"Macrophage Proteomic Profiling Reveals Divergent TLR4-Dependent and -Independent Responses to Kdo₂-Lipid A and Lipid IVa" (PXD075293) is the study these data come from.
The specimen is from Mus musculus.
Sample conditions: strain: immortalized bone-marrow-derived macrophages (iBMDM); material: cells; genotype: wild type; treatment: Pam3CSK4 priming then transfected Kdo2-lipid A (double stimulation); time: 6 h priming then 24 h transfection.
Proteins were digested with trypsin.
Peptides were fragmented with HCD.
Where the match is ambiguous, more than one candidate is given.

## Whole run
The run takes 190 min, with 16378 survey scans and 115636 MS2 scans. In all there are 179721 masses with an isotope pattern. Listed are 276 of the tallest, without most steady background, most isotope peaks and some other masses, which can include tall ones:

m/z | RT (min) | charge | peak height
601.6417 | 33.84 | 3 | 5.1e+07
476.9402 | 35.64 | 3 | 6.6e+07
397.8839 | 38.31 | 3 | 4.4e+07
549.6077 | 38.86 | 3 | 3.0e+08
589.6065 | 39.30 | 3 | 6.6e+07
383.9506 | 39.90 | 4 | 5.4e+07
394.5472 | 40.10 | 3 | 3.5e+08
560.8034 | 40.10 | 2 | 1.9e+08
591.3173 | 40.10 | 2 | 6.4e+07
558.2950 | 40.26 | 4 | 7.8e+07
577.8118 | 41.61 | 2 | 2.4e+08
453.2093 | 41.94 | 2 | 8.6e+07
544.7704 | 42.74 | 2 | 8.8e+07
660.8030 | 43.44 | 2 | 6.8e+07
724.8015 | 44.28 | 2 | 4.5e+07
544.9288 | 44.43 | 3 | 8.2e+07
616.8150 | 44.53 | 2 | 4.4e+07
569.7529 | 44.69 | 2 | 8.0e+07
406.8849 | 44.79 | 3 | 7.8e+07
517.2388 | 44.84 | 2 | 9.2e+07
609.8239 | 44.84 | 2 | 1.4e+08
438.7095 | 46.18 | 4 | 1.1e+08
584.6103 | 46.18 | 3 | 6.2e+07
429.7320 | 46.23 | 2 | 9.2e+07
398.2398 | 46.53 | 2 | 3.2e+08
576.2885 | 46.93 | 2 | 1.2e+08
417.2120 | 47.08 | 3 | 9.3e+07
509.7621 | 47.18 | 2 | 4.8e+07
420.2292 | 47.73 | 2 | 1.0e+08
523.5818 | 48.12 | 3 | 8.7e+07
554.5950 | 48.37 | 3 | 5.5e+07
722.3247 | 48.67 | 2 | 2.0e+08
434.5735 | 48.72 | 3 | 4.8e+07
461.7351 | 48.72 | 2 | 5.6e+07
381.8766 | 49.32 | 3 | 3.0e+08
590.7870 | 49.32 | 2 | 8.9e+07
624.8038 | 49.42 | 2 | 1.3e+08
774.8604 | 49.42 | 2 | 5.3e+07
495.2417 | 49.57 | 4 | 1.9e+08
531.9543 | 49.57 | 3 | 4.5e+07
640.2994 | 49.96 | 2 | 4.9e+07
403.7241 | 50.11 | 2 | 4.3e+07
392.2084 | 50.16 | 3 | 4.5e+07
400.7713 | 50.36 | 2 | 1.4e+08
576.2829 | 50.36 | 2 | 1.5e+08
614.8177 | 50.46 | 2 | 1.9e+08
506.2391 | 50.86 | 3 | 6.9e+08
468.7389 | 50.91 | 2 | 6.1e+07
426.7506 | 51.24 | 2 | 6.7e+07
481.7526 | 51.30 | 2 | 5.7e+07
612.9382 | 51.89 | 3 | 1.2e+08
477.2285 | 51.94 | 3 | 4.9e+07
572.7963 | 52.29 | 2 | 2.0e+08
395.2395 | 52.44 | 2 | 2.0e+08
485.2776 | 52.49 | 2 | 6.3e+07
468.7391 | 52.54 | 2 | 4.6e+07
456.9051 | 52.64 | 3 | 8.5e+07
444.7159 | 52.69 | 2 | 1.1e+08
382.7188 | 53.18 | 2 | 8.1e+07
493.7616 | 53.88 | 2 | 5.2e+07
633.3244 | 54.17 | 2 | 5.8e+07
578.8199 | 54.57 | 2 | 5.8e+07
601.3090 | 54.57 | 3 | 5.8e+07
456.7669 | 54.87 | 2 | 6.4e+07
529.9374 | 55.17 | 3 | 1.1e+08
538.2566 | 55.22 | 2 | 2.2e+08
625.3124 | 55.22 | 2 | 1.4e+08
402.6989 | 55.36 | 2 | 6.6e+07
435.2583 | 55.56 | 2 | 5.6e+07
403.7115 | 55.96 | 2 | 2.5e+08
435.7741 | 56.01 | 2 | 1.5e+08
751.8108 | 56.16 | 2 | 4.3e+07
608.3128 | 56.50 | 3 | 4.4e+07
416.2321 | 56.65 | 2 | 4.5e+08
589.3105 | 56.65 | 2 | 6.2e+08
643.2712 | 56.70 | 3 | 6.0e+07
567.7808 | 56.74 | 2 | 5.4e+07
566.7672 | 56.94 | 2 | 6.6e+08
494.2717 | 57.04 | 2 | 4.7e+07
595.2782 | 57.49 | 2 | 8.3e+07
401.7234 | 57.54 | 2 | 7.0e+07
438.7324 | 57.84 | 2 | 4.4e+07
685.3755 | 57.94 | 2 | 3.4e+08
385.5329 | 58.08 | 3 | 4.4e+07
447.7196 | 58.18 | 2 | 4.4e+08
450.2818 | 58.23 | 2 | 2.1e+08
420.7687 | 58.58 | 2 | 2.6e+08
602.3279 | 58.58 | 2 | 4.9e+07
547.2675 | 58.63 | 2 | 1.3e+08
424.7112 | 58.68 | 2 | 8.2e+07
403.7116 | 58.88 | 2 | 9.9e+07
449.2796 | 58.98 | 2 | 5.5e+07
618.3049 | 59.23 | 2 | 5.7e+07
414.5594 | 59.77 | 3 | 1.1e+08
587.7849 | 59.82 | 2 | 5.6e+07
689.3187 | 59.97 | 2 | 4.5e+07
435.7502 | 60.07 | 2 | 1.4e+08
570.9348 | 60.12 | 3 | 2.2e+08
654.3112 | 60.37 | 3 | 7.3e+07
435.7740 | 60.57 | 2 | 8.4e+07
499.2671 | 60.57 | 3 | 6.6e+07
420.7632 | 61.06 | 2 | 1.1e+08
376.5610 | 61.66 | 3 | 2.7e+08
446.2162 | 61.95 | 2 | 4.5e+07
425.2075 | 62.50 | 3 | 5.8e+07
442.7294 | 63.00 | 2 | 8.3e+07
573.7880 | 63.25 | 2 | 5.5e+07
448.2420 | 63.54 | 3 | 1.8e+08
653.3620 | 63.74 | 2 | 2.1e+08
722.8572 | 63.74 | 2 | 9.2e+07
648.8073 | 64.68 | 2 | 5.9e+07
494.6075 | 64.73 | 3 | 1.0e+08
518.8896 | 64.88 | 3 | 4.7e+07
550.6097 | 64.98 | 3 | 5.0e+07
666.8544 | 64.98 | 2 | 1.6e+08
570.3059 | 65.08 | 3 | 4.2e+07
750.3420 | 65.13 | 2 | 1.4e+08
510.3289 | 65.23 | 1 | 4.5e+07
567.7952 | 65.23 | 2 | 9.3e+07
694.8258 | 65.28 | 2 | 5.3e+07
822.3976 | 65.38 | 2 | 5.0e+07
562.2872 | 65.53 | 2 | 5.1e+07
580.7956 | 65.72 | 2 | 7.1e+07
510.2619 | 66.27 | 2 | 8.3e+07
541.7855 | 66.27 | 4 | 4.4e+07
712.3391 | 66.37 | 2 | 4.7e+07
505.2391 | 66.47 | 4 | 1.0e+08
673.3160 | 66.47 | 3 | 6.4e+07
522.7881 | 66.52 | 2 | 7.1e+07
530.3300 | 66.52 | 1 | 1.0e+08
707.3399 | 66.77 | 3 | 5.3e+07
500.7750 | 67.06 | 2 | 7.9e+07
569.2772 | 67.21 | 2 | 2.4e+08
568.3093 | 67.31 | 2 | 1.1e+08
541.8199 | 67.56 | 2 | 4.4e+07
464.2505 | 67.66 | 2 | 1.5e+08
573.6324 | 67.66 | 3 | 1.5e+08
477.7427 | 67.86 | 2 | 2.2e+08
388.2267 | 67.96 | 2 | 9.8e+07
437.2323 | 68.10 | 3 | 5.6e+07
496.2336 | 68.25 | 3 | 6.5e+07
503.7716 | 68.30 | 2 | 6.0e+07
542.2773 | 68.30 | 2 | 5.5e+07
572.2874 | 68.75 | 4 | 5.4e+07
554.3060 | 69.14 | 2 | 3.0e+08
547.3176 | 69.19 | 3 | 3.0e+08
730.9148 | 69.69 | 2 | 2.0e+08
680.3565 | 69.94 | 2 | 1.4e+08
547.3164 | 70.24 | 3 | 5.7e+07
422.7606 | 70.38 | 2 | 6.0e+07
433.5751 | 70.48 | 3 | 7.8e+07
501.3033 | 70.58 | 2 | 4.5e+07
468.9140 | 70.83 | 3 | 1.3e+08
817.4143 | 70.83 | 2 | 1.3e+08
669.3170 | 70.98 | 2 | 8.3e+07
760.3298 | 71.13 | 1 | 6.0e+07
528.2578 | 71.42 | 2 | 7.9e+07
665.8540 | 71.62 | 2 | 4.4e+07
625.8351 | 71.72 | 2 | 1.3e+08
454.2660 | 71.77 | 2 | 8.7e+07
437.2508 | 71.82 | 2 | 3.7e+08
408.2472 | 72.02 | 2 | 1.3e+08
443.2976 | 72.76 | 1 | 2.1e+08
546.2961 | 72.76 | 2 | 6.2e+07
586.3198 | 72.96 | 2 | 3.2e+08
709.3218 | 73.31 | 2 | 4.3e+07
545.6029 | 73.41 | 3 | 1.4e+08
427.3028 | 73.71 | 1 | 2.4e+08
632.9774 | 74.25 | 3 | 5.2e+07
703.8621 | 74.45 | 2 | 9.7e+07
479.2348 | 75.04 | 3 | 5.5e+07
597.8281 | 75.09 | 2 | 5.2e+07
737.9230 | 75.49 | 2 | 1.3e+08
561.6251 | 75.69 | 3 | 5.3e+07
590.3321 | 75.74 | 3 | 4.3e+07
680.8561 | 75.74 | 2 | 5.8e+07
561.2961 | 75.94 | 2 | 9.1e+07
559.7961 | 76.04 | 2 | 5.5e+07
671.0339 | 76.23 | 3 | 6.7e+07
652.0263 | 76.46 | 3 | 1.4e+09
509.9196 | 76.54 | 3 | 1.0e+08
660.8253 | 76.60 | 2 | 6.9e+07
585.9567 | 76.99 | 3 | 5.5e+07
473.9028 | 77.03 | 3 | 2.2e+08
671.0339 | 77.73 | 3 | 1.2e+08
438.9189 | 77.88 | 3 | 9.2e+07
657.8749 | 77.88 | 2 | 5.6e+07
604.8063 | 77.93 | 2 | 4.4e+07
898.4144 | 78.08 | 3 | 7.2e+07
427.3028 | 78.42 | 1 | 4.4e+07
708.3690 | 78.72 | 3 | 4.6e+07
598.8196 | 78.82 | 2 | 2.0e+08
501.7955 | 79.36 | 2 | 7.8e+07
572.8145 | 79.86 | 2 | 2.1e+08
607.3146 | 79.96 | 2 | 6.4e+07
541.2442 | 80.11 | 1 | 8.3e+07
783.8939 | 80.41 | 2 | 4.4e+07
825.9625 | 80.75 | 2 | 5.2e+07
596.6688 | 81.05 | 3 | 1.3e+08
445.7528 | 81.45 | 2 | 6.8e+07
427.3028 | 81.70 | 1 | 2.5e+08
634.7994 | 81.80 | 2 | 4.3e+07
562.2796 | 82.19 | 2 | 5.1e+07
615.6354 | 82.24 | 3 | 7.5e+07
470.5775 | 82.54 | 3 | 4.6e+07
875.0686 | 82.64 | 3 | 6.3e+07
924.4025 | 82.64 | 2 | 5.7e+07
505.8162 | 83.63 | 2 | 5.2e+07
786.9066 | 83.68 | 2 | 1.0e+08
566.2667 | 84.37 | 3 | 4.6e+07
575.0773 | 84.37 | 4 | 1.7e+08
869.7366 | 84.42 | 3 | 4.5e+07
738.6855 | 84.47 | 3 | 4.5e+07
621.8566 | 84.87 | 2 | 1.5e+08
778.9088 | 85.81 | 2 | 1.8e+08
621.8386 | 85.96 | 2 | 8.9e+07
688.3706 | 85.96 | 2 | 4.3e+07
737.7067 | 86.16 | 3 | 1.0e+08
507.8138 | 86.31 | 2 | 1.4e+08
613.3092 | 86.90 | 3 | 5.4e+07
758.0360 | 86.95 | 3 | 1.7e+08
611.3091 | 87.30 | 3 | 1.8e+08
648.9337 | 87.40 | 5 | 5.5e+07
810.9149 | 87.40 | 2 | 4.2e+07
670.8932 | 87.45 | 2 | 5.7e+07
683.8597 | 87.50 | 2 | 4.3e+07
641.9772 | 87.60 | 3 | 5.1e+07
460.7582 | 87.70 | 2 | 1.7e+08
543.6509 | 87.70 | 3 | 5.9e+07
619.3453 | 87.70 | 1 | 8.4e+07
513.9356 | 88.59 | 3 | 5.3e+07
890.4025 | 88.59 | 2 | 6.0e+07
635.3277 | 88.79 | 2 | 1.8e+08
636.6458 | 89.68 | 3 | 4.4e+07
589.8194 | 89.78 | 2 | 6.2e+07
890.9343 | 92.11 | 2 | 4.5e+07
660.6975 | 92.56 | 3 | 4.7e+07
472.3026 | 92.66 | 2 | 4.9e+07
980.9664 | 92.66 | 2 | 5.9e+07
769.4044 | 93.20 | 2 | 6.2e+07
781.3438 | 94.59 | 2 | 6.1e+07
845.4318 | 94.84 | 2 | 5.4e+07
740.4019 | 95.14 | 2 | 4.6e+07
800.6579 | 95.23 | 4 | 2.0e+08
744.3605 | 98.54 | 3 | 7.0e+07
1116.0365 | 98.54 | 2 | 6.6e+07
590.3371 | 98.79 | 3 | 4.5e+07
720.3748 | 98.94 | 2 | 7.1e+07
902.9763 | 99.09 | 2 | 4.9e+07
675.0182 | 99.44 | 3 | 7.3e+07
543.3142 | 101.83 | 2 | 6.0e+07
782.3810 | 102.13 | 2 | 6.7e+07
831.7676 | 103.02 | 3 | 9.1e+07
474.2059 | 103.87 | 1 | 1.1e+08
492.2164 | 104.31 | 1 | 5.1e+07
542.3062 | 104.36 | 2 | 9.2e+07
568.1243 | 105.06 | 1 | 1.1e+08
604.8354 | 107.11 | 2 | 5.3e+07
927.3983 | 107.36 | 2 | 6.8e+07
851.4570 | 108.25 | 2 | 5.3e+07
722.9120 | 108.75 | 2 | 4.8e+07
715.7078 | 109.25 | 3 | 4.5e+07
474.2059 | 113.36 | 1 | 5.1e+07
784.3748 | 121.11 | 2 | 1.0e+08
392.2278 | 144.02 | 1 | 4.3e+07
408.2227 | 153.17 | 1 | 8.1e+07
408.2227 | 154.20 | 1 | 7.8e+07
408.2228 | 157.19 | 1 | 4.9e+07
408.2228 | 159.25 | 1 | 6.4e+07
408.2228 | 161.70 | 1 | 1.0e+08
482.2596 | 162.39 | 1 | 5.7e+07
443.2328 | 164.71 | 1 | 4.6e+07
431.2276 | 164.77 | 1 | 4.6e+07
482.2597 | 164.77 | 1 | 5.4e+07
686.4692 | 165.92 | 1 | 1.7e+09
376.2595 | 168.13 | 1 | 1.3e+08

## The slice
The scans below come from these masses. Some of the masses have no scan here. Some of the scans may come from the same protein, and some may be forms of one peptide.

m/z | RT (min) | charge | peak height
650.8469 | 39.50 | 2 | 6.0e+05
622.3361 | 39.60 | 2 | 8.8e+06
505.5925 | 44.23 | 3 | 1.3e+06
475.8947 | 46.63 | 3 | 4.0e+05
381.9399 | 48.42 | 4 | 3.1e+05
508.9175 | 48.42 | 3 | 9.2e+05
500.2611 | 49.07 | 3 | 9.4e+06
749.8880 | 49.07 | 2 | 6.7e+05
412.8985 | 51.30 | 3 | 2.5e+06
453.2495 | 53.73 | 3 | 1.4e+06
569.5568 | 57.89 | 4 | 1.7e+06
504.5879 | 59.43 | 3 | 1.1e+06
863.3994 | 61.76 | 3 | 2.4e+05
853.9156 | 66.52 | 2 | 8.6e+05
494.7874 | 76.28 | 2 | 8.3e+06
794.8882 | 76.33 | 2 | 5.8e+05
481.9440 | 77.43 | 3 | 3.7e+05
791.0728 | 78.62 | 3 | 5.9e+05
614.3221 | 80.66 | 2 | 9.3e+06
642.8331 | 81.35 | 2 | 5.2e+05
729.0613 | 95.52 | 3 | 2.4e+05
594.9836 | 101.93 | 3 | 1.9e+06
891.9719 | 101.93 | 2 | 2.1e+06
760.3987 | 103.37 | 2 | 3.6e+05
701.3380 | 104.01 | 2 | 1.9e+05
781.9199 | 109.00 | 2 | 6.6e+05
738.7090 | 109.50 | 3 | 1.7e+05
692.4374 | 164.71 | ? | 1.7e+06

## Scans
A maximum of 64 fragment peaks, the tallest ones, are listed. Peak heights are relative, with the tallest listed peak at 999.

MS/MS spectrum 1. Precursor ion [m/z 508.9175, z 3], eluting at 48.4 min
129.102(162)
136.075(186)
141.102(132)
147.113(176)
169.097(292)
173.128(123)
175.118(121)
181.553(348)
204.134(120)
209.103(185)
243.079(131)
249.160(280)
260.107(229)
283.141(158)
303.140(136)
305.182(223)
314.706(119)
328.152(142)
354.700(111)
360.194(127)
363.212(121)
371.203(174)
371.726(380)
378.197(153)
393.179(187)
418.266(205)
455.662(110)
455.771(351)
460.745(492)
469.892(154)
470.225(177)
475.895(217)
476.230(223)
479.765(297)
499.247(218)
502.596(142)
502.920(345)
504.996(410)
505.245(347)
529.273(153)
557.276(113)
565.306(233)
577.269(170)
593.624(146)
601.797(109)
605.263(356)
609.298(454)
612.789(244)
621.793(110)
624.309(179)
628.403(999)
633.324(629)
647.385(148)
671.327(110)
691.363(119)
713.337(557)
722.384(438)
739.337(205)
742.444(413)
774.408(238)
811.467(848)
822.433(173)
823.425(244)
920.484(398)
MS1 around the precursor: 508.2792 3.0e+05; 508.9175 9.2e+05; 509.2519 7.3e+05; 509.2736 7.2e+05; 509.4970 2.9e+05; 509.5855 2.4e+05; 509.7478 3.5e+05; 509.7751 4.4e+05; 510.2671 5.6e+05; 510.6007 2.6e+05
Peaks accounted for:
* 175.12 = y1
* 260.11 = b2
* 393.18 = b7-H2O^2
* 460.75 = y8^2
* 475.90 = y12^3
* 476.23 = y12^3 13C
* 502.92 = precursor-H2O^3
* 505.25 = y4-NH3
* 529.27 = y9^2
* 577.27 = a5
* 605.26 = b5
* 609.30 = y5
* 624.31 = y11-H2O^2
* 633.32 = y11^2
* 713.34 = y12^2
* 722.38 = y6
* 823.43 = y7
* 920.48 = y8
Proposed peptide: VC[Carbamidomethyl]HAHPTLSEAFR
Assignment confidence: 99%
Source protein: Dihydrolipoyl dehydrogenase, mitochondrial (Dld, O08749)

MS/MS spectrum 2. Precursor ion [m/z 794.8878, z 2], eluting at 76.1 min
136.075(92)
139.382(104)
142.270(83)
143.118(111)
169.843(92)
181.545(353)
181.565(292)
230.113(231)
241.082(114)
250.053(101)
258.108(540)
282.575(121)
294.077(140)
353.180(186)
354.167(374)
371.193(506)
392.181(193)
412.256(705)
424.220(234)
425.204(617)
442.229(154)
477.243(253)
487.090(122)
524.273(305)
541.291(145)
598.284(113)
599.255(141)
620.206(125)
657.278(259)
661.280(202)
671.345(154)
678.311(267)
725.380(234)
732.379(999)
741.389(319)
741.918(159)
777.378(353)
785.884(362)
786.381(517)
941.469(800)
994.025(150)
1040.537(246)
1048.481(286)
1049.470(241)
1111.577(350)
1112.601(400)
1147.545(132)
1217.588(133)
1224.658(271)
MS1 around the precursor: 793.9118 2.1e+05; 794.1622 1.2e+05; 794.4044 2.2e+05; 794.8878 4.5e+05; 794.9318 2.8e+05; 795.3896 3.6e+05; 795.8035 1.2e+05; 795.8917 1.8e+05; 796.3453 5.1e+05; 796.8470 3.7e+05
Peaks accounted for:
* 230.11 = a2
* 241.08 = b2-NH3
* 258.11 = b2
* 353.18 = b3-H2O
* 354.17 = b3-NH3
* 371.19 = b3
* 412.26 = y4
* 424.22 = b4-H2O
* 425.20 = b4-NH3
* 442.23 = b4
* 524.27 = b5-NH3
* 671.35 = b6-NH3
* 785.88 = precursor-H2O^2
* 786.38 = precursor-NH3^2
* 1048.48 = b9
* 1147.55 = y10
Proposed peptide: QELAVFC[Carbamidomethyl]SP[Oxidation]EPPAK
Assignment confidence: 50%
Source protein: Talin-1 (Tln1, P26039), if the peptide is right

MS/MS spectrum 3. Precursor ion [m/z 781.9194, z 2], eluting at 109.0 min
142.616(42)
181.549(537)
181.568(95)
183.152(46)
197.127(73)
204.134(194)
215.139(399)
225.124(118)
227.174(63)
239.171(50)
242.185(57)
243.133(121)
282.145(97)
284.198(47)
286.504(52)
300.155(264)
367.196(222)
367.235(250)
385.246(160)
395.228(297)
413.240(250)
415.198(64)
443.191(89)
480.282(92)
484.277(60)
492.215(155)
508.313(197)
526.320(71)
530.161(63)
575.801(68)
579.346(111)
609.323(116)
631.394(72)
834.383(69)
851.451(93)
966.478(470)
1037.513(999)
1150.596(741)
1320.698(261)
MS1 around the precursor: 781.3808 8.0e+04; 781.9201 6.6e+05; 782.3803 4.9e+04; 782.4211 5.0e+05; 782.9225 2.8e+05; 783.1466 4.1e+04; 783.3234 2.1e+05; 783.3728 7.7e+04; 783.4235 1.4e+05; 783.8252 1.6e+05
Peaks accounted for:
* 204.13 = y2
* 215.14 = a2
* 225.12 = b2-H2O
* 227.17 = int(LL)
* 243.13 = b2
* 282.15 = b3-H2O
* 284.20 = int(IGL)
* 300.16 = b3
* 367.20 = y3
* 385.25 = a4
* 395.23 = b4-H2O
* 413.24 = b4
* 480.28 = y4
* 508.31 = b5-H2O
* 526.32 = b5
* 575.80 = y10^2
* 579.35 = b6-H2O
* 609.32 = y5
* 851.45 = y7
* 966.48 = y8
* 1037.51 = y9
* 1150.60 = y10
* 1320.70 = y12
Proposed peptide: EIGLLADEIEIYGK
Assignment confidence: 99%
Source protein: Monofunctional C1-tetrahydrofolate synthase, mitochondrial (Mthfd1l, Q3V3R1)

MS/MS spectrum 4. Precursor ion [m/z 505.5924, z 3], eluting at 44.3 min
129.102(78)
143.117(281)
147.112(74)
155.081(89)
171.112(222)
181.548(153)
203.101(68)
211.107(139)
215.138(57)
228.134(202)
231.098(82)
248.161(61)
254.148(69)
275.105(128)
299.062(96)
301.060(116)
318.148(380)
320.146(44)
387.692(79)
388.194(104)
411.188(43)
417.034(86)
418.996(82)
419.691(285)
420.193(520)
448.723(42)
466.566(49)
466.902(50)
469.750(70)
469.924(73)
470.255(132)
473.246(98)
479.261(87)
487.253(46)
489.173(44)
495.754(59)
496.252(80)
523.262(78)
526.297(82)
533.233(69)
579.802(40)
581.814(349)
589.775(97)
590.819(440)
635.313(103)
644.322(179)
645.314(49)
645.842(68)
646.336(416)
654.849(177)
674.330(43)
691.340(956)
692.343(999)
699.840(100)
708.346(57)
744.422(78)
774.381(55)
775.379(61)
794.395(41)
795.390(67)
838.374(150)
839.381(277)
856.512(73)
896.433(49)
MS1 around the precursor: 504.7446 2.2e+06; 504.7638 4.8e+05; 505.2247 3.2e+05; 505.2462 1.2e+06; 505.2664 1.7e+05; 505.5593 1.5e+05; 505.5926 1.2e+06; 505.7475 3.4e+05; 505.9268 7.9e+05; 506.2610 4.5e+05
Peaks accounted for:
* 129.10 = y1-H2O
* 147.11 = y1
* 211.11 = b2-NH3
* 228.13 = b2
* 248.16 = y2
* 470.26 = b4
* 523.26 = y10^2
* 579.80 = y11^2
* 635.31 = y12-H2O^2
* 644.32 = y12^2
* 699.84 = y13-NH3^2
* 708.35 = y13^2
Proposed peptide: VQELGH[Oxidation]GC[Carbamidomethyl]SALVTK
Assignment confidence: 35%
Source protein: Talin-1 (Tln1, P26039), if the peptide is right

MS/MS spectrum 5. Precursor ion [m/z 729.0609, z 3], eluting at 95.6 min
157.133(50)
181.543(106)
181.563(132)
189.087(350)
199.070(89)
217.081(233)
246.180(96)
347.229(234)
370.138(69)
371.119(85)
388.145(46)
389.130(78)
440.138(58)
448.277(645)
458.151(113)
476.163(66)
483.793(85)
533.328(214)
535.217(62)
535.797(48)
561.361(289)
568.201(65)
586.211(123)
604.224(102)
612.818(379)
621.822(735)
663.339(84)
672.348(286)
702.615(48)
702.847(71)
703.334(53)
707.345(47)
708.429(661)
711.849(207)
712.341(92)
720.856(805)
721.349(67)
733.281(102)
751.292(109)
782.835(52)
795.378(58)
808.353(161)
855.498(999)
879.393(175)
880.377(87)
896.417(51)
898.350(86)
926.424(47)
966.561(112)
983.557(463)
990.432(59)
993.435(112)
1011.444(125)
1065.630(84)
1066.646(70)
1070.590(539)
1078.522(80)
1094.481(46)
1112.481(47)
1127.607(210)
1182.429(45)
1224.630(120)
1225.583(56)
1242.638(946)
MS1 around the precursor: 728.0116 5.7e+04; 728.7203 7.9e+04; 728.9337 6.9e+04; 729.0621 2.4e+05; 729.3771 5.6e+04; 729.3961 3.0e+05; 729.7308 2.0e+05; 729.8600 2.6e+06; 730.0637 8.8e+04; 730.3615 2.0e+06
Peaks accounted for:
* 483.79 = b9^2
* 533.33 = b10^2
* 808.35 = y7
* 879.39 = y8
* 990.43 = y9-NH3
Proposed peptide: NPAFKPVLVVIQAGDDNLM[Oxidation]K
Assignment confidence: 60%
Source protein: Monofunctional C1-tetrahydrofolate synthase, mitochondrial (Mthfd1l, Q3V3R1), if the peptide is right

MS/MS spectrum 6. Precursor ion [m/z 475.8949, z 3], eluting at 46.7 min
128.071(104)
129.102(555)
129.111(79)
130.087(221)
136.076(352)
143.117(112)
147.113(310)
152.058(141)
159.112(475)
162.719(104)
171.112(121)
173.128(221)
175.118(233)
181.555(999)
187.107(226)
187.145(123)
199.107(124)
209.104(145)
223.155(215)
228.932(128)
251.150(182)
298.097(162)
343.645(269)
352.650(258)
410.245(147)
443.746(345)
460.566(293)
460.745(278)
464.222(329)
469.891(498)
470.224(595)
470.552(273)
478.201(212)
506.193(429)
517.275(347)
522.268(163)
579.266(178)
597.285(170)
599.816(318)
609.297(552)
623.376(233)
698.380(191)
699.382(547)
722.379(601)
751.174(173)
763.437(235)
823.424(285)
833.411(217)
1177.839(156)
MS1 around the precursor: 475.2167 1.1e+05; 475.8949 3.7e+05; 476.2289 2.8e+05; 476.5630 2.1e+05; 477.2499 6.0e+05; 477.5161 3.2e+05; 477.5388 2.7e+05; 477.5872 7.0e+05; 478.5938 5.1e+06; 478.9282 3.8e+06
Compared with scan 1, this peptide measures about 99.07 Da lighter. The peaks in common include scan 1's y1, y5, y6, y7 and y8^2. Shifted by that mass: scan 1's b5 to 506.19 (b4 here).
Peaks accounted for:
* 175.12 = y1
* 298.10 = b2
* 343.65 = b6-H2O^2
* 352.65 = b6^2
* 460.75 = y8^2
* 469.89 = precursor-H2O^3
* 470.22 = precursor-NH3^3
* 478.20 = a4
* 506.19 = b4
* 522.27 = y4
* 609.30 = y5
* 722.38 = y6
* 823.42 = y7
Proposed peptide: C[Carbamidomethyl]HAHPTLSEAFR
Assignment confidence: 99%
Source protein: Dihydrolipoyl dehydrogenase, mitochondrial (Dld, O08749)

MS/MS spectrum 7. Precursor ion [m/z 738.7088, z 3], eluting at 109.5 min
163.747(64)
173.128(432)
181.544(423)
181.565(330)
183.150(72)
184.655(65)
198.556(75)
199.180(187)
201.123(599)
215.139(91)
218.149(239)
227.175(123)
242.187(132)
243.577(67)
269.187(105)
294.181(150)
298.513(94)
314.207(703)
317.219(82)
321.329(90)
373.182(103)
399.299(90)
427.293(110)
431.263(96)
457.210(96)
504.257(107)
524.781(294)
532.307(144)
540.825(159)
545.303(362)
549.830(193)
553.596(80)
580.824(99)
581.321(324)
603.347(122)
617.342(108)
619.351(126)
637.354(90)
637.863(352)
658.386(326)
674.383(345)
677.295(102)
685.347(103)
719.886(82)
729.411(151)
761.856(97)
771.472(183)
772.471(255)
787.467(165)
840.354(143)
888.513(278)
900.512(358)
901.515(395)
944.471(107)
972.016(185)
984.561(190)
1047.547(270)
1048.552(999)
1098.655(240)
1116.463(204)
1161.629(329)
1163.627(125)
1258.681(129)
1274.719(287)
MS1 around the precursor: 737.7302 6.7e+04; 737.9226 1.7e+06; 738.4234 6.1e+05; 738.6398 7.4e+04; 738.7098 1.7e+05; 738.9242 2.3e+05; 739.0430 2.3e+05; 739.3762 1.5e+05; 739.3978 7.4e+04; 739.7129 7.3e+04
Peaks accounted for:
* 532.31 = y6
* 540.83 = y12-H2O^2
* 549.83 = y12^2
* 603.35 = y7
* 674.38 = y8
* 677.30 = b6
* 787.47 = y9
* 840.35 = b7
* 888.51 = y10
* 984.56 = y11-NH3
* 1098.66 = y12
* 1116.46 = b9
Proposed peptide: VSQM[Dioxidation]AQYFEPLTLAAVGAASK
Assignment confidence: 35%
Source protein: Talin-1 (Tln1, P26039), if the peptide is right

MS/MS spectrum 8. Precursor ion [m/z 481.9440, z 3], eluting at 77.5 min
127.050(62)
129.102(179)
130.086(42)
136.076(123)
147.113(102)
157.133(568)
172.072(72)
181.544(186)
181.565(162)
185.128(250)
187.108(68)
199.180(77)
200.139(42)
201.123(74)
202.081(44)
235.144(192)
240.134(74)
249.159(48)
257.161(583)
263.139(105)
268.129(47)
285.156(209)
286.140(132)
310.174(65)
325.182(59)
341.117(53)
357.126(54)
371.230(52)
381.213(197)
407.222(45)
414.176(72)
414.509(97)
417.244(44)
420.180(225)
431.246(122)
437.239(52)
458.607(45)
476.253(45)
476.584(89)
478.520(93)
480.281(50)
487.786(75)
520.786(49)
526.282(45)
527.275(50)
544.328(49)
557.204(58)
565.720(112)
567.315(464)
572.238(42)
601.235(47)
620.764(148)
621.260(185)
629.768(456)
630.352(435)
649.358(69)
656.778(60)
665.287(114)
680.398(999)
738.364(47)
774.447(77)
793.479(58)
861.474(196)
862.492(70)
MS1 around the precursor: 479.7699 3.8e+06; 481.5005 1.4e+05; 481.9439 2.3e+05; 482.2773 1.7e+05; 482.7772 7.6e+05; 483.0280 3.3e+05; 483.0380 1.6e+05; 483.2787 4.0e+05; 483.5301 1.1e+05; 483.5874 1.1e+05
Peaks accounted for:
* 129.10 = y1-H2O
* 130.09 = y1-NH3
* 147.11 = y1
* 157.13 = a2
* 185.13 = b2
* 187.11 = y2-NH3
* 257.16 = y3-H2O
* 286.14 = int(LGD)
* 417.24 = y5
* 431.25 = y9^2
* 487.79 = y10^2
* 544.33 = y11^2
* 630.35 = y13^2
* 649.36 = b14^2
* 774.45 = y8
* 861.47 = y9
Proposed peptide: ALGDLISATK[Carbamidomethyl]AAAGK
Assignment confidence: 70%
Source protein: Talin-1 (Tln1, P26039), if the peptide is right

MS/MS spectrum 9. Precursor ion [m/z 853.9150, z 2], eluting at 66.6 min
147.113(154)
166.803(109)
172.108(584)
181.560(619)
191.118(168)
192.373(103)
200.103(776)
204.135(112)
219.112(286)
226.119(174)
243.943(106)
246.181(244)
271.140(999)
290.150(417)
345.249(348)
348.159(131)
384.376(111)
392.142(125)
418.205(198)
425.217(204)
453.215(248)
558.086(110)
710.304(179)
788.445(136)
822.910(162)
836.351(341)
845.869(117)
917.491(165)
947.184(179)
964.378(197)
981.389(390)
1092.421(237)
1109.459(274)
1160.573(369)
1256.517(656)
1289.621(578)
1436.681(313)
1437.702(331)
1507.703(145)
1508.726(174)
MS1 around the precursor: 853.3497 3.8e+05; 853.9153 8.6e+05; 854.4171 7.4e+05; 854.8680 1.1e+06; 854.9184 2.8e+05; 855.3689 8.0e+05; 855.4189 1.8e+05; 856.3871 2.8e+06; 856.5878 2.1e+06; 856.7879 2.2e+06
Peaks accounted for:
* 147.11 = y1
* 172.11 = a2
* 191.12 = int(AF-CO)
* 200.10 = b2
* 219.11 = int(AF)
* 246.18 = y2
* 271.14 = b3
* 290.15 = int(AAF)
* 345.25 = y3
* 392.14 = int(FED)
* 418.21 = b4
* 788.45 = y7
* 917.49 = y8
* 1160.57 = y10
* 1289.62 = y11
* 1436.68 = y12
* 1507.70 = y13
Proposed peptide: [Carbamidomethyl]-AAAFEDQENETVVVK
Assignment confidence: 70%
Source protein: Talin-1 (Tln1, P26039), if the peptide is right

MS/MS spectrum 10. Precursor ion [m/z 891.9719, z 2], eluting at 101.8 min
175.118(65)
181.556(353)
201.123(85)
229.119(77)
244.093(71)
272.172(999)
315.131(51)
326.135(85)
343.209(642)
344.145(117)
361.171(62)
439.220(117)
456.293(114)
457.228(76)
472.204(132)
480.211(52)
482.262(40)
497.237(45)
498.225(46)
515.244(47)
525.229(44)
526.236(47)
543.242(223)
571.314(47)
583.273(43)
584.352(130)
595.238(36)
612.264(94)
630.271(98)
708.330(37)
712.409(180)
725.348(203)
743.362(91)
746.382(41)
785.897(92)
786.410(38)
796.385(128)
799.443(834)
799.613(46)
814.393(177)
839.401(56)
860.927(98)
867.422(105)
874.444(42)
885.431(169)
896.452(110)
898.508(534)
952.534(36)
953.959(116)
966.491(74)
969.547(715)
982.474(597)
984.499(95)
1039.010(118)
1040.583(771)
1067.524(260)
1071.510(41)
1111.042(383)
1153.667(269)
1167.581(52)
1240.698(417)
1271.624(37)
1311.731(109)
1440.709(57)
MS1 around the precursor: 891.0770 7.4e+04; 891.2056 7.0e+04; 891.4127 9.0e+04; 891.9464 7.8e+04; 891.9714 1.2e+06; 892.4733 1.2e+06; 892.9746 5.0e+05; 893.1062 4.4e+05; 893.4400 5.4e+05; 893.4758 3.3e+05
Peaks accounted for:
* 175.12 = y1
* 201.12 = a2
* 229.12 = b2
* 244.09 = int(DQ)
* 272.17 = y2
* 315.13 = int(DQA)
* 326.14 = b3-H2O
* 343.21 = y3
* 344.15 = b3
* 456.29 = y4
* 472.20 = b4
* 515.24 = a5
* 525.23 = b5-H2O
* 543.24 = b5
* 584.35 = y5
* 612.26 = b6-H2O
* 630.27 = b6
* 712.41 = y6
* 725.35 = b7-H2O
* 743.36 = b7
* 796.39 = b8-H2O
* 799.44 = y7
* 814.39 = b8
* 867.42 = b9-H2O
* 885.43 = b9
* 898.51 = y8
* 966.49 = b10-H2O
* 969.55 = y9
* 984.50 = b10
* 1040.58 = y10
* 1153.67 = y11
* 1240.70 = y12
* 1311.73 = y13
Proposed peptide: DLDQASLAAVSQQLAPR
Assignment confidence: 99%
Source protein: Talin-1 (Tln1, P26039)

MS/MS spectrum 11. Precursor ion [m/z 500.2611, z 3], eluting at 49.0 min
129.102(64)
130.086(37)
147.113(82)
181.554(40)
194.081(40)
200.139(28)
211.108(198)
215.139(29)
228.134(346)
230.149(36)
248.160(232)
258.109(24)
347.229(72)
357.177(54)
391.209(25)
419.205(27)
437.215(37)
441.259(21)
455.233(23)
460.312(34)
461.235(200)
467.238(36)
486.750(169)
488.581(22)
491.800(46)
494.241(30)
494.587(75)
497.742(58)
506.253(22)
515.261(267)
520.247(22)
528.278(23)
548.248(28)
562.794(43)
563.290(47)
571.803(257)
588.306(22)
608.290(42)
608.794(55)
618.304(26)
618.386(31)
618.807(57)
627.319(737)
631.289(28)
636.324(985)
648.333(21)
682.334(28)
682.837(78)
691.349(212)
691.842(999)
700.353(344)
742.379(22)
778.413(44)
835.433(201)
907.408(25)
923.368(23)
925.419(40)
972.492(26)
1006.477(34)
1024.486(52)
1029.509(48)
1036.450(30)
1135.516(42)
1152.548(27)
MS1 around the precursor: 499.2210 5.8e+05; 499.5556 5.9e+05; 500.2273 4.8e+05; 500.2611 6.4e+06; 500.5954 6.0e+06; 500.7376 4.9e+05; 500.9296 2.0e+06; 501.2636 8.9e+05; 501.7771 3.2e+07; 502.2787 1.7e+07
Peaks accounted for:
* 129.10 = y1-H2O
* 130.09 = y1-NH3
* 147.11 = y1
* 200.14 = a2
* 211.11 = b2-NH3
* 228.13 = b2
* 230.15 = y2-H2O
* 248.16 = y2
* 258.11 = int(QE)
* 347.23 = y3
* 357.18 = b3
* 437.22 = int(ELGH)
* 460.31 = y4
* 467.24 = y13^3
* 486.75 = y9^2
* 494.59 = precursor-NH3^3
* 506.25 = y10-H2O^2
* 515.26 = y10^2
* 562.79 = y11-H2O^2
* 563.29 = y11-NH3^2
* 571.80 = y11^2
* 618.39 = y6
* 627.32 = y12-H2O^2
* 636.32 = y12^2
* 691.35 = y13-H2O^2
* 691.84 = y13-NH3^2
* 700.35 = y13^2
* 778.41 = y7
* 835.43 = y8
* 972.49 = y9
* 1029.51 = y10
* 1135.52 = b11-NH3
* 1152.55 = b11
Proposed peptide: VQELGHGC[Carbamidomethyl]SALVTK
Assignment confidence: 99%
Source protein: Talin-1 (Tln1, P26039)

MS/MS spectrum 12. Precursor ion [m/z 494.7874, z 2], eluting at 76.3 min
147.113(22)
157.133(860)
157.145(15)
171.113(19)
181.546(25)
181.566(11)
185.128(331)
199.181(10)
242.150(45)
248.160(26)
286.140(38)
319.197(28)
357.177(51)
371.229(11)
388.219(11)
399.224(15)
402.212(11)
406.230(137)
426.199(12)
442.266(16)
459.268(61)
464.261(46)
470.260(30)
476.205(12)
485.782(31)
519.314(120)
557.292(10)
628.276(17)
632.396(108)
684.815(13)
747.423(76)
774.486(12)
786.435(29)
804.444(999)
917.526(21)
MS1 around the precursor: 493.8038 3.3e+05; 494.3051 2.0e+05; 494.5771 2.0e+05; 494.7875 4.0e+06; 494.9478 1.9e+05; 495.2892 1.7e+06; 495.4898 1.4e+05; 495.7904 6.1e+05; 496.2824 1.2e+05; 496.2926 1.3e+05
Peaks accounted for:
* 147.11 = y1
* 157.13 = a2
* 171.11 = int(LG)
* 185.13 = b2
* 242.15 = b3
* 248.16 = y2
* 286.14 = int(LGD)
* 319.20 = y3
* 357.18 = b4
* 388.22 = y4-H2O
* 399.22 = int(LGDL)
* 406.23 = y4
* 442.27 = a5
* 459.27 = y9^2
* 470.26 = b5
* 485.78 = precursor-H2O^2
* 519.31 = y5
* 632.40 = y6
* 747.42 = y7
* 786.44 = y8-H2O
* 804.44 = y8
* 917.53 = y9
Proposed peptide: ALGDLISATK
Assignment confidence: 99%
Source protein: Talin-1 (Tln1, P26039)

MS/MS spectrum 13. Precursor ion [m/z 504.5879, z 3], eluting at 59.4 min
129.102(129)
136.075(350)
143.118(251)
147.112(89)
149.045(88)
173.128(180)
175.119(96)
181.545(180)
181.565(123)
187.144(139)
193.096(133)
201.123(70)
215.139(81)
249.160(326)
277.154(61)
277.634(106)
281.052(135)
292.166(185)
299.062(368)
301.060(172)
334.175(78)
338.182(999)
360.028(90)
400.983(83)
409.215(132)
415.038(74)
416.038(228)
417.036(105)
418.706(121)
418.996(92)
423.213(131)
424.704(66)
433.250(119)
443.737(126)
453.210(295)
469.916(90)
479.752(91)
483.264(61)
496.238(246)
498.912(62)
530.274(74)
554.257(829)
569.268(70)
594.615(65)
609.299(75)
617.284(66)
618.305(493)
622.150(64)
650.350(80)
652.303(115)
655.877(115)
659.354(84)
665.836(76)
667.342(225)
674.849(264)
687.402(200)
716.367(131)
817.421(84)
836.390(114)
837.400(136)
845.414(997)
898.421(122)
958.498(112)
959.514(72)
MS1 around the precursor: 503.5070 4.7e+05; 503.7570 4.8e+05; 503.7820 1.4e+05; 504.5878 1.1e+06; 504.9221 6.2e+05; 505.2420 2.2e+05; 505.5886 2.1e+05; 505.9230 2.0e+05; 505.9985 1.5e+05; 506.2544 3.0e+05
Peaks accounted for:
* 136.08 = immonium Y
* 175.12 = y1
* 187.14 = int(IT-CO)
* 215.14 = int(IT)
* 249.16 = a2
* 277.15 = b2
* 277.63 = y4^2
* 334.18 = y5^2
* 338.18 = y2
* 423.21 = b7^2
* 433.25 = b3
* 453.21 = y3
* 479.75 = b8^2
* 498.91 = precursor-NH3^3
* 530.27 = b9^2
* 554.26 = y4
* 609.30 = y10-H2O^2
* 618.31 = y10^2
* 659.35 = b5
* 665.84 = y11-H2O^2
* 667.34 = y5
* 674.85 = y11^2
* 716.37 = b6
* 817.42 = a7
* 836.39 = y7-NH3
* 845.41 = b7
* 958.50 = b8
Proposed peptide: YIRPEGEITDYR
Assignment confidence: 99%
Source protein: Interferon-stimulated gene 20 kDa protein (Isg20, Q9JL16)

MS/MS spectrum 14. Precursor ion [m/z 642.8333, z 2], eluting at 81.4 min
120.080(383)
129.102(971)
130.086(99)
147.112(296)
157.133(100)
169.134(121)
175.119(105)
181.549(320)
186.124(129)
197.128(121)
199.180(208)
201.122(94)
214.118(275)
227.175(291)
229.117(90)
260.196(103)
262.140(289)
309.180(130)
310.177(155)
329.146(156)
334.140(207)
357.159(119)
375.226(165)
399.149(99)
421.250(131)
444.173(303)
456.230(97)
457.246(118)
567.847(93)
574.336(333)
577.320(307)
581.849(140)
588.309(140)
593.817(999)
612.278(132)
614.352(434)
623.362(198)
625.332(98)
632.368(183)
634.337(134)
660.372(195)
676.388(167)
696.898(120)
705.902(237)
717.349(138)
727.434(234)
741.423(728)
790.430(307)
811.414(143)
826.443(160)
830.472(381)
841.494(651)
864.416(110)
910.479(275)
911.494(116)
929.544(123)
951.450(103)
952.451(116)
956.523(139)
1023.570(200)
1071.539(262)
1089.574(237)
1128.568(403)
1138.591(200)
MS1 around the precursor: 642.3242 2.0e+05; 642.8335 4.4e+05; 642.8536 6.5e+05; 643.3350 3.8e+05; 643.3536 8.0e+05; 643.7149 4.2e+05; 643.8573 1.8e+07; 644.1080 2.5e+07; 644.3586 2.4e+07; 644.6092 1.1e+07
Peaks accounted for:
* 129.10 = a1
* 130.09 = y1-NH3
* 147.11 = y1
* 186.12 = a2
* 214.12 = b2
* 260.20 = y2
* 329.15 = b3
* 399.15 = int(DDPA)
* 421.25 = y7^2
* 444.17 = b4
* 574.34 = y4
* 841.49 = y7
* 956.52 = y8
* 1071.54 = y9
* 1128.57 = y10
Proposed peptide: [Carbamidomethyl]-VGDDPAVWQLK
Assignment confidence: 85%
Source protein: Talin-1 (Tln1, P26039)

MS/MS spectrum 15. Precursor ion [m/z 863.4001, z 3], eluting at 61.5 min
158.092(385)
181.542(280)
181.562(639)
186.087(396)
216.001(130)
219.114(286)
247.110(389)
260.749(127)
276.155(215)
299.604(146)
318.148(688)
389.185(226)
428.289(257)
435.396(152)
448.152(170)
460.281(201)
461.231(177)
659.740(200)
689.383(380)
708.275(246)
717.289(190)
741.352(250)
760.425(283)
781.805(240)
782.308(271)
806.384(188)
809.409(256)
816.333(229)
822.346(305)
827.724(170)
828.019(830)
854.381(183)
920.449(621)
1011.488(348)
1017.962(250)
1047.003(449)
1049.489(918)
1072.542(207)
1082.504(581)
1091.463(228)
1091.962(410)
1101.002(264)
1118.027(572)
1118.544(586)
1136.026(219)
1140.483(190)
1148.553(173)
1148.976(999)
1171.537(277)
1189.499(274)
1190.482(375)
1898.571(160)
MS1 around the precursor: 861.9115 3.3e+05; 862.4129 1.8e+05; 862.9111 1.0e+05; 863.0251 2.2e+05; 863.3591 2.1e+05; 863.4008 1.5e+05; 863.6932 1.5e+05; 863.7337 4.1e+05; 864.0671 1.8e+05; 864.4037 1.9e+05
Peaks accounted for:
* 219.11 = a2
* 247.11 = b2
* 276.16 = y2
* 318.15 = b3
* 389.19 = b4
* 1136.03 = y22^2
* 1171.54 = y23^2
Proposed peptide: M[Oxidation]VAAATNNLC[Carbamidomethyl]EAANAAVQGH[Oxidation]ASQEK
Assignment confidence: 30%
Source protein: Talin-1 (Tln1, P26039), if the peptide is right

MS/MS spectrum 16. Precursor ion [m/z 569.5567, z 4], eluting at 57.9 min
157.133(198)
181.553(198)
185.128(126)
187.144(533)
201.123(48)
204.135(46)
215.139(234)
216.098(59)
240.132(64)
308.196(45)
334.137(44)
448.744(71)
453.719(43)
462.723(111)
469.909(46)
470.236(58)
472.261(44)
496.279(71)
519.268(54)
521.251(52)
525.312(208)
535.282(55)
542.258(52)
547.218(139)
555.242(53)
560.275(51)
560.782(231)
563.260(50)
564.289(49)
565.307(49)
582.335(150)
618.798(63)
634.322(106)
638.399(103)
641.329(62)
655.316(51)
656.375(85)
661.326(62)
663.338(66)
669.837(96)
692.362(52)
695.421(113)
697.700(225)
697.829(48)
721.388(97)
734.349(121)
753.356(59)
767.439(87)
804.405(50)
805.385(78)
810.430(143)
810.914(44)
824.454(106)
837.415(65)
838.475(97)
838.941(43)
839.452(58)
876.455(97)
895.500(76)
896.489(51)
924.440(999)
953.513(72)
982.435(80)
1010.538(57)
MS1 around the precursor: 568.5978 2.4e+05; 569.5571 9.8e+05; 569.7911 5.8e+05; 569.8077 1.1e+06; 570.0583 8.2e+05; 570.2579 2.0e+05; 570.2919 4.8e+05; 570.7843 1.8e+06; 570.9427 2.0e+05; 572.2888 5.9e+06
Peaks accounted for:
* 157.13 = a2
* 185.13 = b2
* 240.13 = int(PAA)
* 448.74 = y8^2
* 525.31 = y5
* 565.31 = precursor-NH3^4
* 638.40 = y6
* 641.33 = y12^2
* 656.38 = b6
* 697.70 = y20^3
* 721.39 = y21^3
* 767.44 = y7
* 810.43 = y16^2
* 824.45 = b8
* 895.50 = b9
* 896.49 = y8
* 1010.54 = y9
Proposed peptide: LASQAK[Carbamidomethyl]PAAVAAENEEIGAHIK
Assignment confidence: 40%
Other contenders: LASQAKPAAVAAENEEIGAH[Carbamidomethyl]IK, probability 15%; LASQAKPAAVAAENEEIGAHIK[Carbamidomethyl], probability 5%
These differ only in where the modification sits.
Source protein: Talin-1 (Tln1, P26039), if the peptide is right

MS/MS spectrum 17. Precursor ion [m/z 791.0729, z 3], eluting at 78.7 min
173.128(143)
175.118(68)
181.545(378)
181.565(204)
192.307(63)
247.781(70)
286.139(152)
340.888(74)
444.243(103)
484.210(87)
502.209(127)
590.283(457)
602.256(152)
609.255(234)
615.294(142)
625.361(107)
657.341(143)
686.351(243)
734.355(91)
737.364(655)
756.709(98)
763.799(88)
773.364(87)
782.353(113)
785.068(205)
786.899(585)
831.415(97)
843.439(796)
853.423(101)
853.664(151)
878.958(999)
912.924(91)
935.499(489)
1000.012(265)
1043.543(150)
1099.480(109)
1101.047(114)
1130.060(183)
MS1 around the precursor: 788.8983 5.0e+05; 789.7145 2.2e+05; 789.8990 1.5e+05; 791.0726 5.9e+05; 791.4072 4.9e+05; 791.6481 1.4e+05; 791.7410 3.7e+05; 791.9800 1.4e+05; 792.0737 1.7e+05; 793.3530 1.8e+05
Peaks accounted for:
* 175.12 = y1
* 286.14 = b3
* 502.21 = b5
* 615.29 = b6
* 657.34 = y12^2
* 737.36 = y13^2
* 785.07 = precursor-H2O^3
* 786.90 = y14^2
* 843.44 = y15^2
* 878.96 = y16^2
* 935.50 = y17^2
* 1000.01 = y18^2
* 1043.54 = y19^2
* 1101.05 = y20^2
Proposed peptide: LGDSELALVC[Carbamidomethyl]SQRPASLSQSPR
Assignment confidence: 90%
Source protein: WD repeat-containing protein 91 (Wdr91, Q7TMQ7)

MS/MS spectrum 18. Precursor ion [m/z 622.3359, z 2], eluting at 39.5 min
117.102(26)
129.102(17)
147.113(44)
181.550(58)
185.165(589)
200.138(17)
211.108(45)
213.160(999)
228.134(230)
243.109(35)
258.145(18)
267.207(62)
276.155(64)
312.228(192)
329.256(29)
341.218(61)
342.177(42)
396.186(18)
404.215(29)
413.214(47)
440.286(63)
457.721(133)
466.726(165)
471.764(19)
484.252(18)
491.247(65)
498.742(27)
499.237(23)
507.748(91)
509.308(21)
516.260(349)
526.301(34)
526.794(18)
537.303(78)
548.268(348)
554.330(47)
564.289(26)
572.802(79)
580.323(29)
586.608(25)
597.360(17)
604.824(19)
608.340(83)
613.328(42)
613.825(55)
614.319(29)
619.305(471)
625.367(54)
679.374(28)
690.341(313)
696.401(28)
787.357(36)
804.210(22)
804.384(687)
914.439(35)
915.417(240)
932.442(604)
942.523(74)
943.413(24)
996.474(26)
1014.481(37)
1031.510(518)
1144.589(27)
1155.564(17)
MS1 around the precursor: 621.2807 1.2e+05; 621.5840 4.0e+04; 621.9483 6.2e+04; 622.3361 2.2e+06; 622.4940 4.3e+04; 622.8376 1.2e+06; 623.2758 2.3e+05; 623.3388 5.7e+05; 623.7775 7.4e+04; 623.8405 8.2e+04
Peaks accounted for:
* 129.10 = y1-H2O
* 147.11 = y1
* 185.17 = a2
* 200.14 = int(VQ-CO)
* 213.16 = b2
* 228.13 = int(VQ)
* 243.11 = int(QN)
* 258.15 = y2-H2O
* 276.16 = y2
* 312.23 = b3
* 341.22 = int(LVQ)
* 342.18 = int(VQN)
* 404.22 = y3
* 413.21 = int(VQNA)
* 440.29 = b4
* 457.72 = y9-H2O^2
* 466.73 = y9^2
* 491.25 = y4
* 507.75 = y10-NH3^2
* 516.26 = y10^2
* 537.30 = b5-NH3
* 548.27 = y5
* 554.33 = b5
* 564.29 = y11-NH3^2
* 572.80 = y11^2
* 608.34 = b6-NH3
* 613.33 = precursor-H2O^2
* 613.83 = precursor-NH3^2
* 619.31 = y6
* 625.37 = b6
* 679.37 = b7-NH3
* 690.34 = y7
* 696.40 = b7
* 787.36 = y8-NH3
* 804.38 = y8
* 914.44 = y9-H2O
* 915.42 = y9-NH3
* 932.44 = y9
* 1014.48 = y10-NH3
* 1031.51 = y10
* 1144.59 = y11
Proposed peptide: VLVQNAAGSQEK
Assignment confidence: 99%
Source protein: Talin-1 (Tln1, P26039)

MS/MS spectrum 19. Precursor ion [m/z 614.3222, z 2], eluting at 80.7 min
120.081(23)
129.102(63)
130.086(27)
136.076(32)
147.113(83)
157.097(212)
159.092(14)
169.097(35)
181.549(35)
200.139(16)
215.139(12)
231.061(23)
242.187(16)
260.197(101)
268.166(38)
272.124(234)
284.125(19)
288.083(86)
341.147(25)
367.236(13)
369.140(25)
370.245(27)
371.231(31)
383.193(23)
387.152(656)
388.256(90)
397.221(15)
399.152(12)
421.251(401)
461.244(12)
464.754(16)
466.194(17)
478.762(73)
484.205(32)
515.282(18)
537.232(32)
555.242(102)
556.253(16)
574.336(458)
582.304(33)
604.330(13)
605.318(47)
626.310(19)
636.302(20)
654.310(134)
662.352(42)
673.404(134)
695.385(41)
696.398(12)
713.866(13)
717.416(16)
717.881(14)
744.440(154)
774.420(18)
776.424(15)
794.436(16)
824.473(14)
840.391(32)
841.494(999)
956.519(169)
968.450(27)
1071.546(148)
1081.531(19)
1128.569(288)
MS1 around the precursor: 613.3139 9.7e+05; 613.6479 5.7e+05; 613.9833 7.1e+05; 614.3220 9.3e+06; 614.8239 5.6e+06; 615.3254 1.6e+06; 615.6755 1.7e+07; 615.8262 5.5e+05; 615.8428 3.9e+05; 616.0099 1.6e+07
Against scan 14, the neutral mass is about 57.02 Da lighter. Recurring here: scan 14's y1, y2, y4, y7, y7^2, y8, y9 and y10. Moved by the same mass: that scan's b2 to 157.10, b3 to 272.12, b4 to 387.15.
Peaks accounted for:
* 129.10 = a2
* 130.09 = y1-NH3
* 147.11 = y1
* 157.10 = b2
* 159.09 = immonium W
* 169.10 = int(PA)
* 231.06 = int(DD)
* 242.19 = y2-H2O
* 260.20 = y2
* 268.17 = int(PAV)
* 272.12 = b3
* 284.13 = int(DPA)
* 288.08 = int(GDD)
* 369.14 = b4-H2O
* 370.25 = y3-H2O
* 371.23 = y3-NH3
* 383.19 = int(DPAV)
* 387.15 = b4
* 388.26 = y3
* 399.15 = int(DDPA)
* 421.25 = y7^2
* 466.19 = b5-H2O
* 478.76 = y8^2
* 484.21 = b5
* 537.23 = b6-H2O
* 555.24 = b6
* 574.34 = y4
* 582.30 = int(PAVWQ)
* 605.32 = precursor-H2O^2
* 626.31 = a7
* 636.30 = b7-H2O
* 654.31 = b7
* 673.40 = y5
* 695.39 = int(PAVWQL)
* 744.44 = y6
* 824.47 = y7-NH3
* 840.39 = b8
* 841.49 = y7
* 956.52 = y8
* 968.45 = b9
* 1071.55 = y9
* 1081.53 = b10
* 1128.57 = y10
Proposed peptide: VGDDPAVWQLK
Assignment confidence: 99%
Source protein: Talin-1 (Tln1, P26039)

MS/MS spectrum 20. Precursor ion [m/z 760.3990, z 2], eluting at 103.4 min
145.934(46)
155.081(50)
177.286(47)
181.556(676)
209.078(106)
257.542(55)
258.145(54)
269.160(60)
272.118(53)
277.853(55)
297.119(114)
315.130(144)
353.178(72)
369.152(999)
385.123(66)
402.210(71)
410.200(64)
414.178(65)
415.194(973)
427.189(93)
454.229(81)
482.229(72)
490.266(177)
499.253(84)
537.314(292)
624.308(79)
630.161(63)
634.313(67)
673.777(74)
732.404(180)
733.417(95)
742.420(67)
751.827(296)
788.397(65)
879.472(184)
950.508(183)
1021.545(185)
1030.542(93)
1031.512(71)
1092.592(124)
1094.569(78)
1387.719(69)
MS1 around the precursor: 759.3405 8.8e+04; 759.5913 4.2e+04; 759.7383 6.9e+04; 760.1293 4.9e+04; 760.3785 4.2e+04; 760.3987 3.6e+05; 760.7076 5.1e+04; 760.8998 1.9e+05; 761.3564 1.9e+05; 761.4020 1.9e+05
Peaks accounted for:
* 297.12 = b3-H2O
* 315.13 = b3
* 410.20 = b4-H2O
* 482.23 = b5-NH3
* 490.27 = y4
* 499.25 = b5
* 732.40 = y6
* 788.40 = b8
* 879.47 = y7
* 950.51 = y8
* 1021.55 = y9
* 1030.54 = b10
* 1092.59 = y10
Proposed peptide: EANLAAAFGK[Carbamidomethyl]PINF
Assignment confidence: 75%
Source protein: Dihydrolipoyl dehydrogenase, mitochondrial (Dld, O08749), if the peptide is right

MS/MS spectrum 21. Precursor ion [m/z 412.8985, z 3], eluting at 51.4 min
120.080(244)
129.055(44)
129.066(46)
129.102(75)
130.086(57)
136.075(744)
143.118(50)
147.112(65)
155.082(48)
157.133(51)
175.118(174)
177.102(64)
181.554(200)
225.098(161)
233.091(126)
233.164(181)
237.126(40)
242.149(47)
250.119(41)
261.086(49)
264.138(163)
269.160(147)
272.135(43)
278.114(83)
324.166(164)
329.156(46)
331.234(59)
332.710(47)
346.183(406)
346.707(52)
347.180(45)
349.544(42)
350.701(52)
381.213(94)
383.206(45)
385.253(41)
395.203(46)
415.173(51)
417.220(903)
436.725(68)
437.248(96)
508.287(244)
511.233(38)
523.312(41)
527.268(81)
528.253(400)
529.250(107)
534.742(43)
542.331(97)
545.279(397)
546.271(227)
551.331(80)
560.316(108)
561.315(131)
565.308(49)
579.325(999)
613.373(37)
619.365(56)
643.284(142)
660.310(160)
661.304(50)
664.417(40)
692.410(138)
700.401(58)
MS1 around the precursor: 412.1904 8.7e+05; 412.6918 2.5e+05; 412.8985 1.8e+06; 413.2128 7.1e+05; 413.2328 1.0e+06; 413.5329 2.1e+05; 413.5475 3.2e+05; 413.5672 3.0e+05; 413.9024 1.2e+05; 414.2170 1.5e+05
Peaks accounted for:
* 129.07 = int(AG)
* 175.12 = y1
* 225.10 = b2
* 242.15 = int(LQ)
* 272.14 = y2-NH3
* 324.17 = b3
* 329.16 = y3-NH3
* 346.18 = y3
* 346.71 = b7^2
* 417.22 = y4
* 437.25 = b4
* 508.29 = b5
* 528.25 = y5-NH3
* 545.28 = y5
* 551.33 = a6
* 561.32 = b6-H2O
* 579.33 = b6
* 664.42 = a7
* 692.41 = b7
Proposed peptide: SHVLAALQAGNR
Assignment confidence: 99%
Source protein: Talin-1 (Tln1, P26039)

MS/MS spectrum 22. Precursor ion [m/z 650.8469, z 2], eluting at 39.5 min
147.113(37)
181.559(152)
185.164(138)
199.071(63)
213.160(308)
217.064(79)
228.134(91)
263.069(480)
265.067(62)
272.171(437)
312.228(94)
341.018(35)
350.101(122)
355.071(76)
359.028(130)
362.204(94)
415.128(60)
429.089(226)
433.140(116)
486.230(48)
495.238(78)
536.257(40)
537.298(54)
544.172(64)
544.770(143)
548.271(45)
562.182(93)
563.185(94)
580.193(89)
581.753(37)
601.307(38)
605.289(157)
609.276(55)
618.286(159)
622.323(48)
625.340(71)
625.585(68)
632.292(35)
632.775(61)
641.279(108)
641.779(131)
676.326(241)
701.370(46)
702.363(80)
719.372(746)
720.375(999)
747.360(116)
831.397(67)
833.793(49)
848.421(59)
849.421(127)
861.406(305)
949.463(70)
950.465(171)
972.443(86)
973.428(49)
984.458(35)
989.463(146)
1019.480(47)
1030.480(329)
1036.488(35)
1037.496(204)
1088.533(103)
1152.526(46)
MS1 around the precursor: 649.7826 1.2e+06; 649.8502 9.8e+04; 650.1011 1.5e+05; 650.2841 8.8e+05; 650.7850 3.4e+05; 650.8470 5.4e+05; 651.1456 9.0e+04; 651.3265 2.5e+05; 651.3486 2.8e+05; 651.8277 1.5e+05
Relative to scan 18, the neutral mass is about 57.02 Da heavier. Shared peaks include that scan's b2, b3 and y1. Moved by the same mass: scan 18's y4 to 548.27, y5 to 605.29, y6 to 676.33, y7 to 747.36, y8 to 861.41.
Peaks accounted for:
* 147.11 = y1
* 185.16 = a2
* 213.16 = b2
* 312.23 = b3
* 486.23 = y9-H2O^2
* 495.24 = y9^2
* 536.26 = y10-NH3^2
* 537.30 = b5-NH3
* 544.77 = y10^2
* 548.27 = y4
* 601.31 = y11^2
* 605.29 = y5
* 676.33 = y6
* 747.36 = y7
* 861.41 = y8
* 972.44 = y9-NH3
* 989.46 = y9
* 1088.53 = y10
Proposed peptide: VLVQNAAGSQE[Carbamidomethyl]K
Assignment confidence: 70%
Source protein: Talin-1 (Tln1, P26039), if the peptide is right

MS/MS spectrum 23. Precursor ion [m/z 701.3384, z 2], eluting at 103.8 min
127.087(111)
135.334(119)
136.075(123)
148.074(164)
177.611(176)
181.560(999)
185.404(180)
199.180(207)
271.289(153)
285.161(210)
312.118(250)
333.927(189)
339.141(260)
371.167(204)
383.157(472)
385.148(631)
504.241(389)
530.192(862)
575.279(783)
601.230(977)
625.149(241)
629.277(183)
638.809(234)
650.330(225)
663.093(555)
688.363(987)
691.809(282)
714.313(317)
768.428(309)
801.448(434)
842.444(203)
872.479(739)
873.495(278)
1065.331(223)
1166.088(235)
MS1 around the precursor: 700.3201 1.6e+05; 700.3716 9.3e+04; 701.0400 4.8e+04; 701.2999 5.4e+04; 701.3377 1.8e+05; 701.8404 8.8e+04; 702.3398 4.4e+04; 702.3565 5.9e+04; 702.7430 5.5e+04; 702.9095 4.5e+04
Peaks accounted for:
* 312.12 = b3
* 383.16 = b4
* 504.24 = y4
* 530.19 = b5
* 575.28 = y5
* 601.23 = b6
* 688.36 = y6
* 714.31 = b7
* 801.45 = y7
* 872.48 = y8
Proposed peptide: [Gln->pyro-Glu]-QAEAM[Oxidation]ALLAEAER
Assignment confidence: 99%
Source protein: Alpha-soluble NSF attachment protein (Napa, Q9DB05)

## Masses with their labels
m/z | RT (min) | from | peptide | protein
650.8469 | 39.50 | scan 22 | VLVQNAAGSQE[Carbamidomethyl]K (uncertain) | Tln1, if the peptide is right
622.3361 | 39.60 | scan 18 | VLVQNAAGSQEK | Tln1
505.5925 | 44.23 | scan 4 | VQELGH[Oxidation]GC[Carbamidomethyl]SALVTK (only a guess) | Tln1, if the peptide is right
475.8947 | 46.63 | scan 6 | C[Carbamidomethyl]HAHPTLSEAFR | Dld
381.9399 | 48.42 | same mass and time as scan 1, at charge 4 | VC[Carbamidomethyl]HAHPTLSEAFR | Dld
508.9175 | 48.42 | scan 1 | VC[Carbamidomethyl]HAHPTLSEAFR | Dld
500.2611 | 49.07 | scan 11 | VQELGHGC[Carbamidomethyl]SALVTK | Tln1
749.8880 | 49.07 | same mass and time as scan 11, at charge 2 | VQELGHGC[Carbamidomethyl]SALVTK | Tln1
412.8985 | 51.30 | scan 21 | SHVLAALQAGNR | Tln1
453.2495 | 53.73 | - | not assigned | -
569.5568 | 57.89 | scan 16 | LASQAK[Carbamidomethyl]PAAVAAENEEIGAHIK (only a guess) | Tln1, if the peptide is right
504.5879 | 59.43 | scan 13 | YIRPEGEITDYR | Isg20
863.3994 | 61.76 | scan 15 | M[Oxidation]VAAATNNLC[Carbamidomethyl]EAANAAVQGH[Oxidation]ASQEK (only a guess) | Tln1, if the peptide is right
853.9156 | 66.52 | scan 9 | [Carbamidomethyl]-AAAFEDQENETVVVK (uncertain) | Tln1, if the peptide is right
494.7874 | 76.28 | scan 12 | ALGDLISATK | Tln1
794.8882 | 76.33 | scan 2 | QELAVFC[Carbamidomethyl]SP[Oxidation]EPPAK (uncertain) | Tln1, if the peptide is right
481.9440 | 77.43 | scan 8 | ALGDLISATK[Carbamidomethyl]AAAGK (uncertain) | Tln1, if the peptide is right
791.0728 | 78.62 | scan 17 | LGDSELALVC[Carbamidomethyl]SQRPASLSQSPR | Wdr91
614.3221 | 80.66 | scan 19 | VGDDPAVWQLK | Tln1
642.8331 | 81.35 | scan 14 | [Carbamidomethyl]-VGDDPAVWQLK | Tln1
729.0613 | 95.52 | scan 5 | NPAFKPVLVVIQAGDDNLM[Oxidation]K (uncertain) | Mthfd1l, if the peptide is right
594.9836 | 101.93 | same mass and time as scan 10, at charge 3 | DLDQASLAAVSQQLAPR | Tln1
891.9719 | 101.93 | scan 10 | DLDQASLAAVSQQLAPR | Tln1
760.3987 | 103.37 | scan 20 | EANLAAAFGK[Carbamidomethyl]PINF (uncertain) | Dld, if the peptide is right
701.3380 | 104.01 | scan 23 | [Gln->pyro-Glu]-QAEAM[Oxidation]ALLAEAER | Napa
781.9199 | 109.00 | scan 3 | EIGLLADEIEIYGK | Mthfd1l
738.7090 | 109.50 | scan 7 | VSQM[Dioxidation]AQYFEPLTLAAVGAASK (only a guess) | Tln1, if the peptide is right
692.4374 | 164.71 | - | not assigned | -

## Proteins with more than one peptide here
- Scans 1 and 6: 2 peptides of Dihydrolipoyl dehydrogenase, mitochondrial (Dld, O08749). These scans cover residues 483-495 of its 509 residues. Scan 20 may belong here too.
- Scans 10, 11, 12, 14, 18, 19 and 21: 6 peptides of Talin-1 (Tln1, P26039). These scans cover residues 1674-1690, 1920-1933, 1962-1973, 2032-2043, 2090-2099 and 2105-2115 of its 2541 residues. Scans 2, 4, 7, 8, 9, 15, 16 and 22 may belong here too.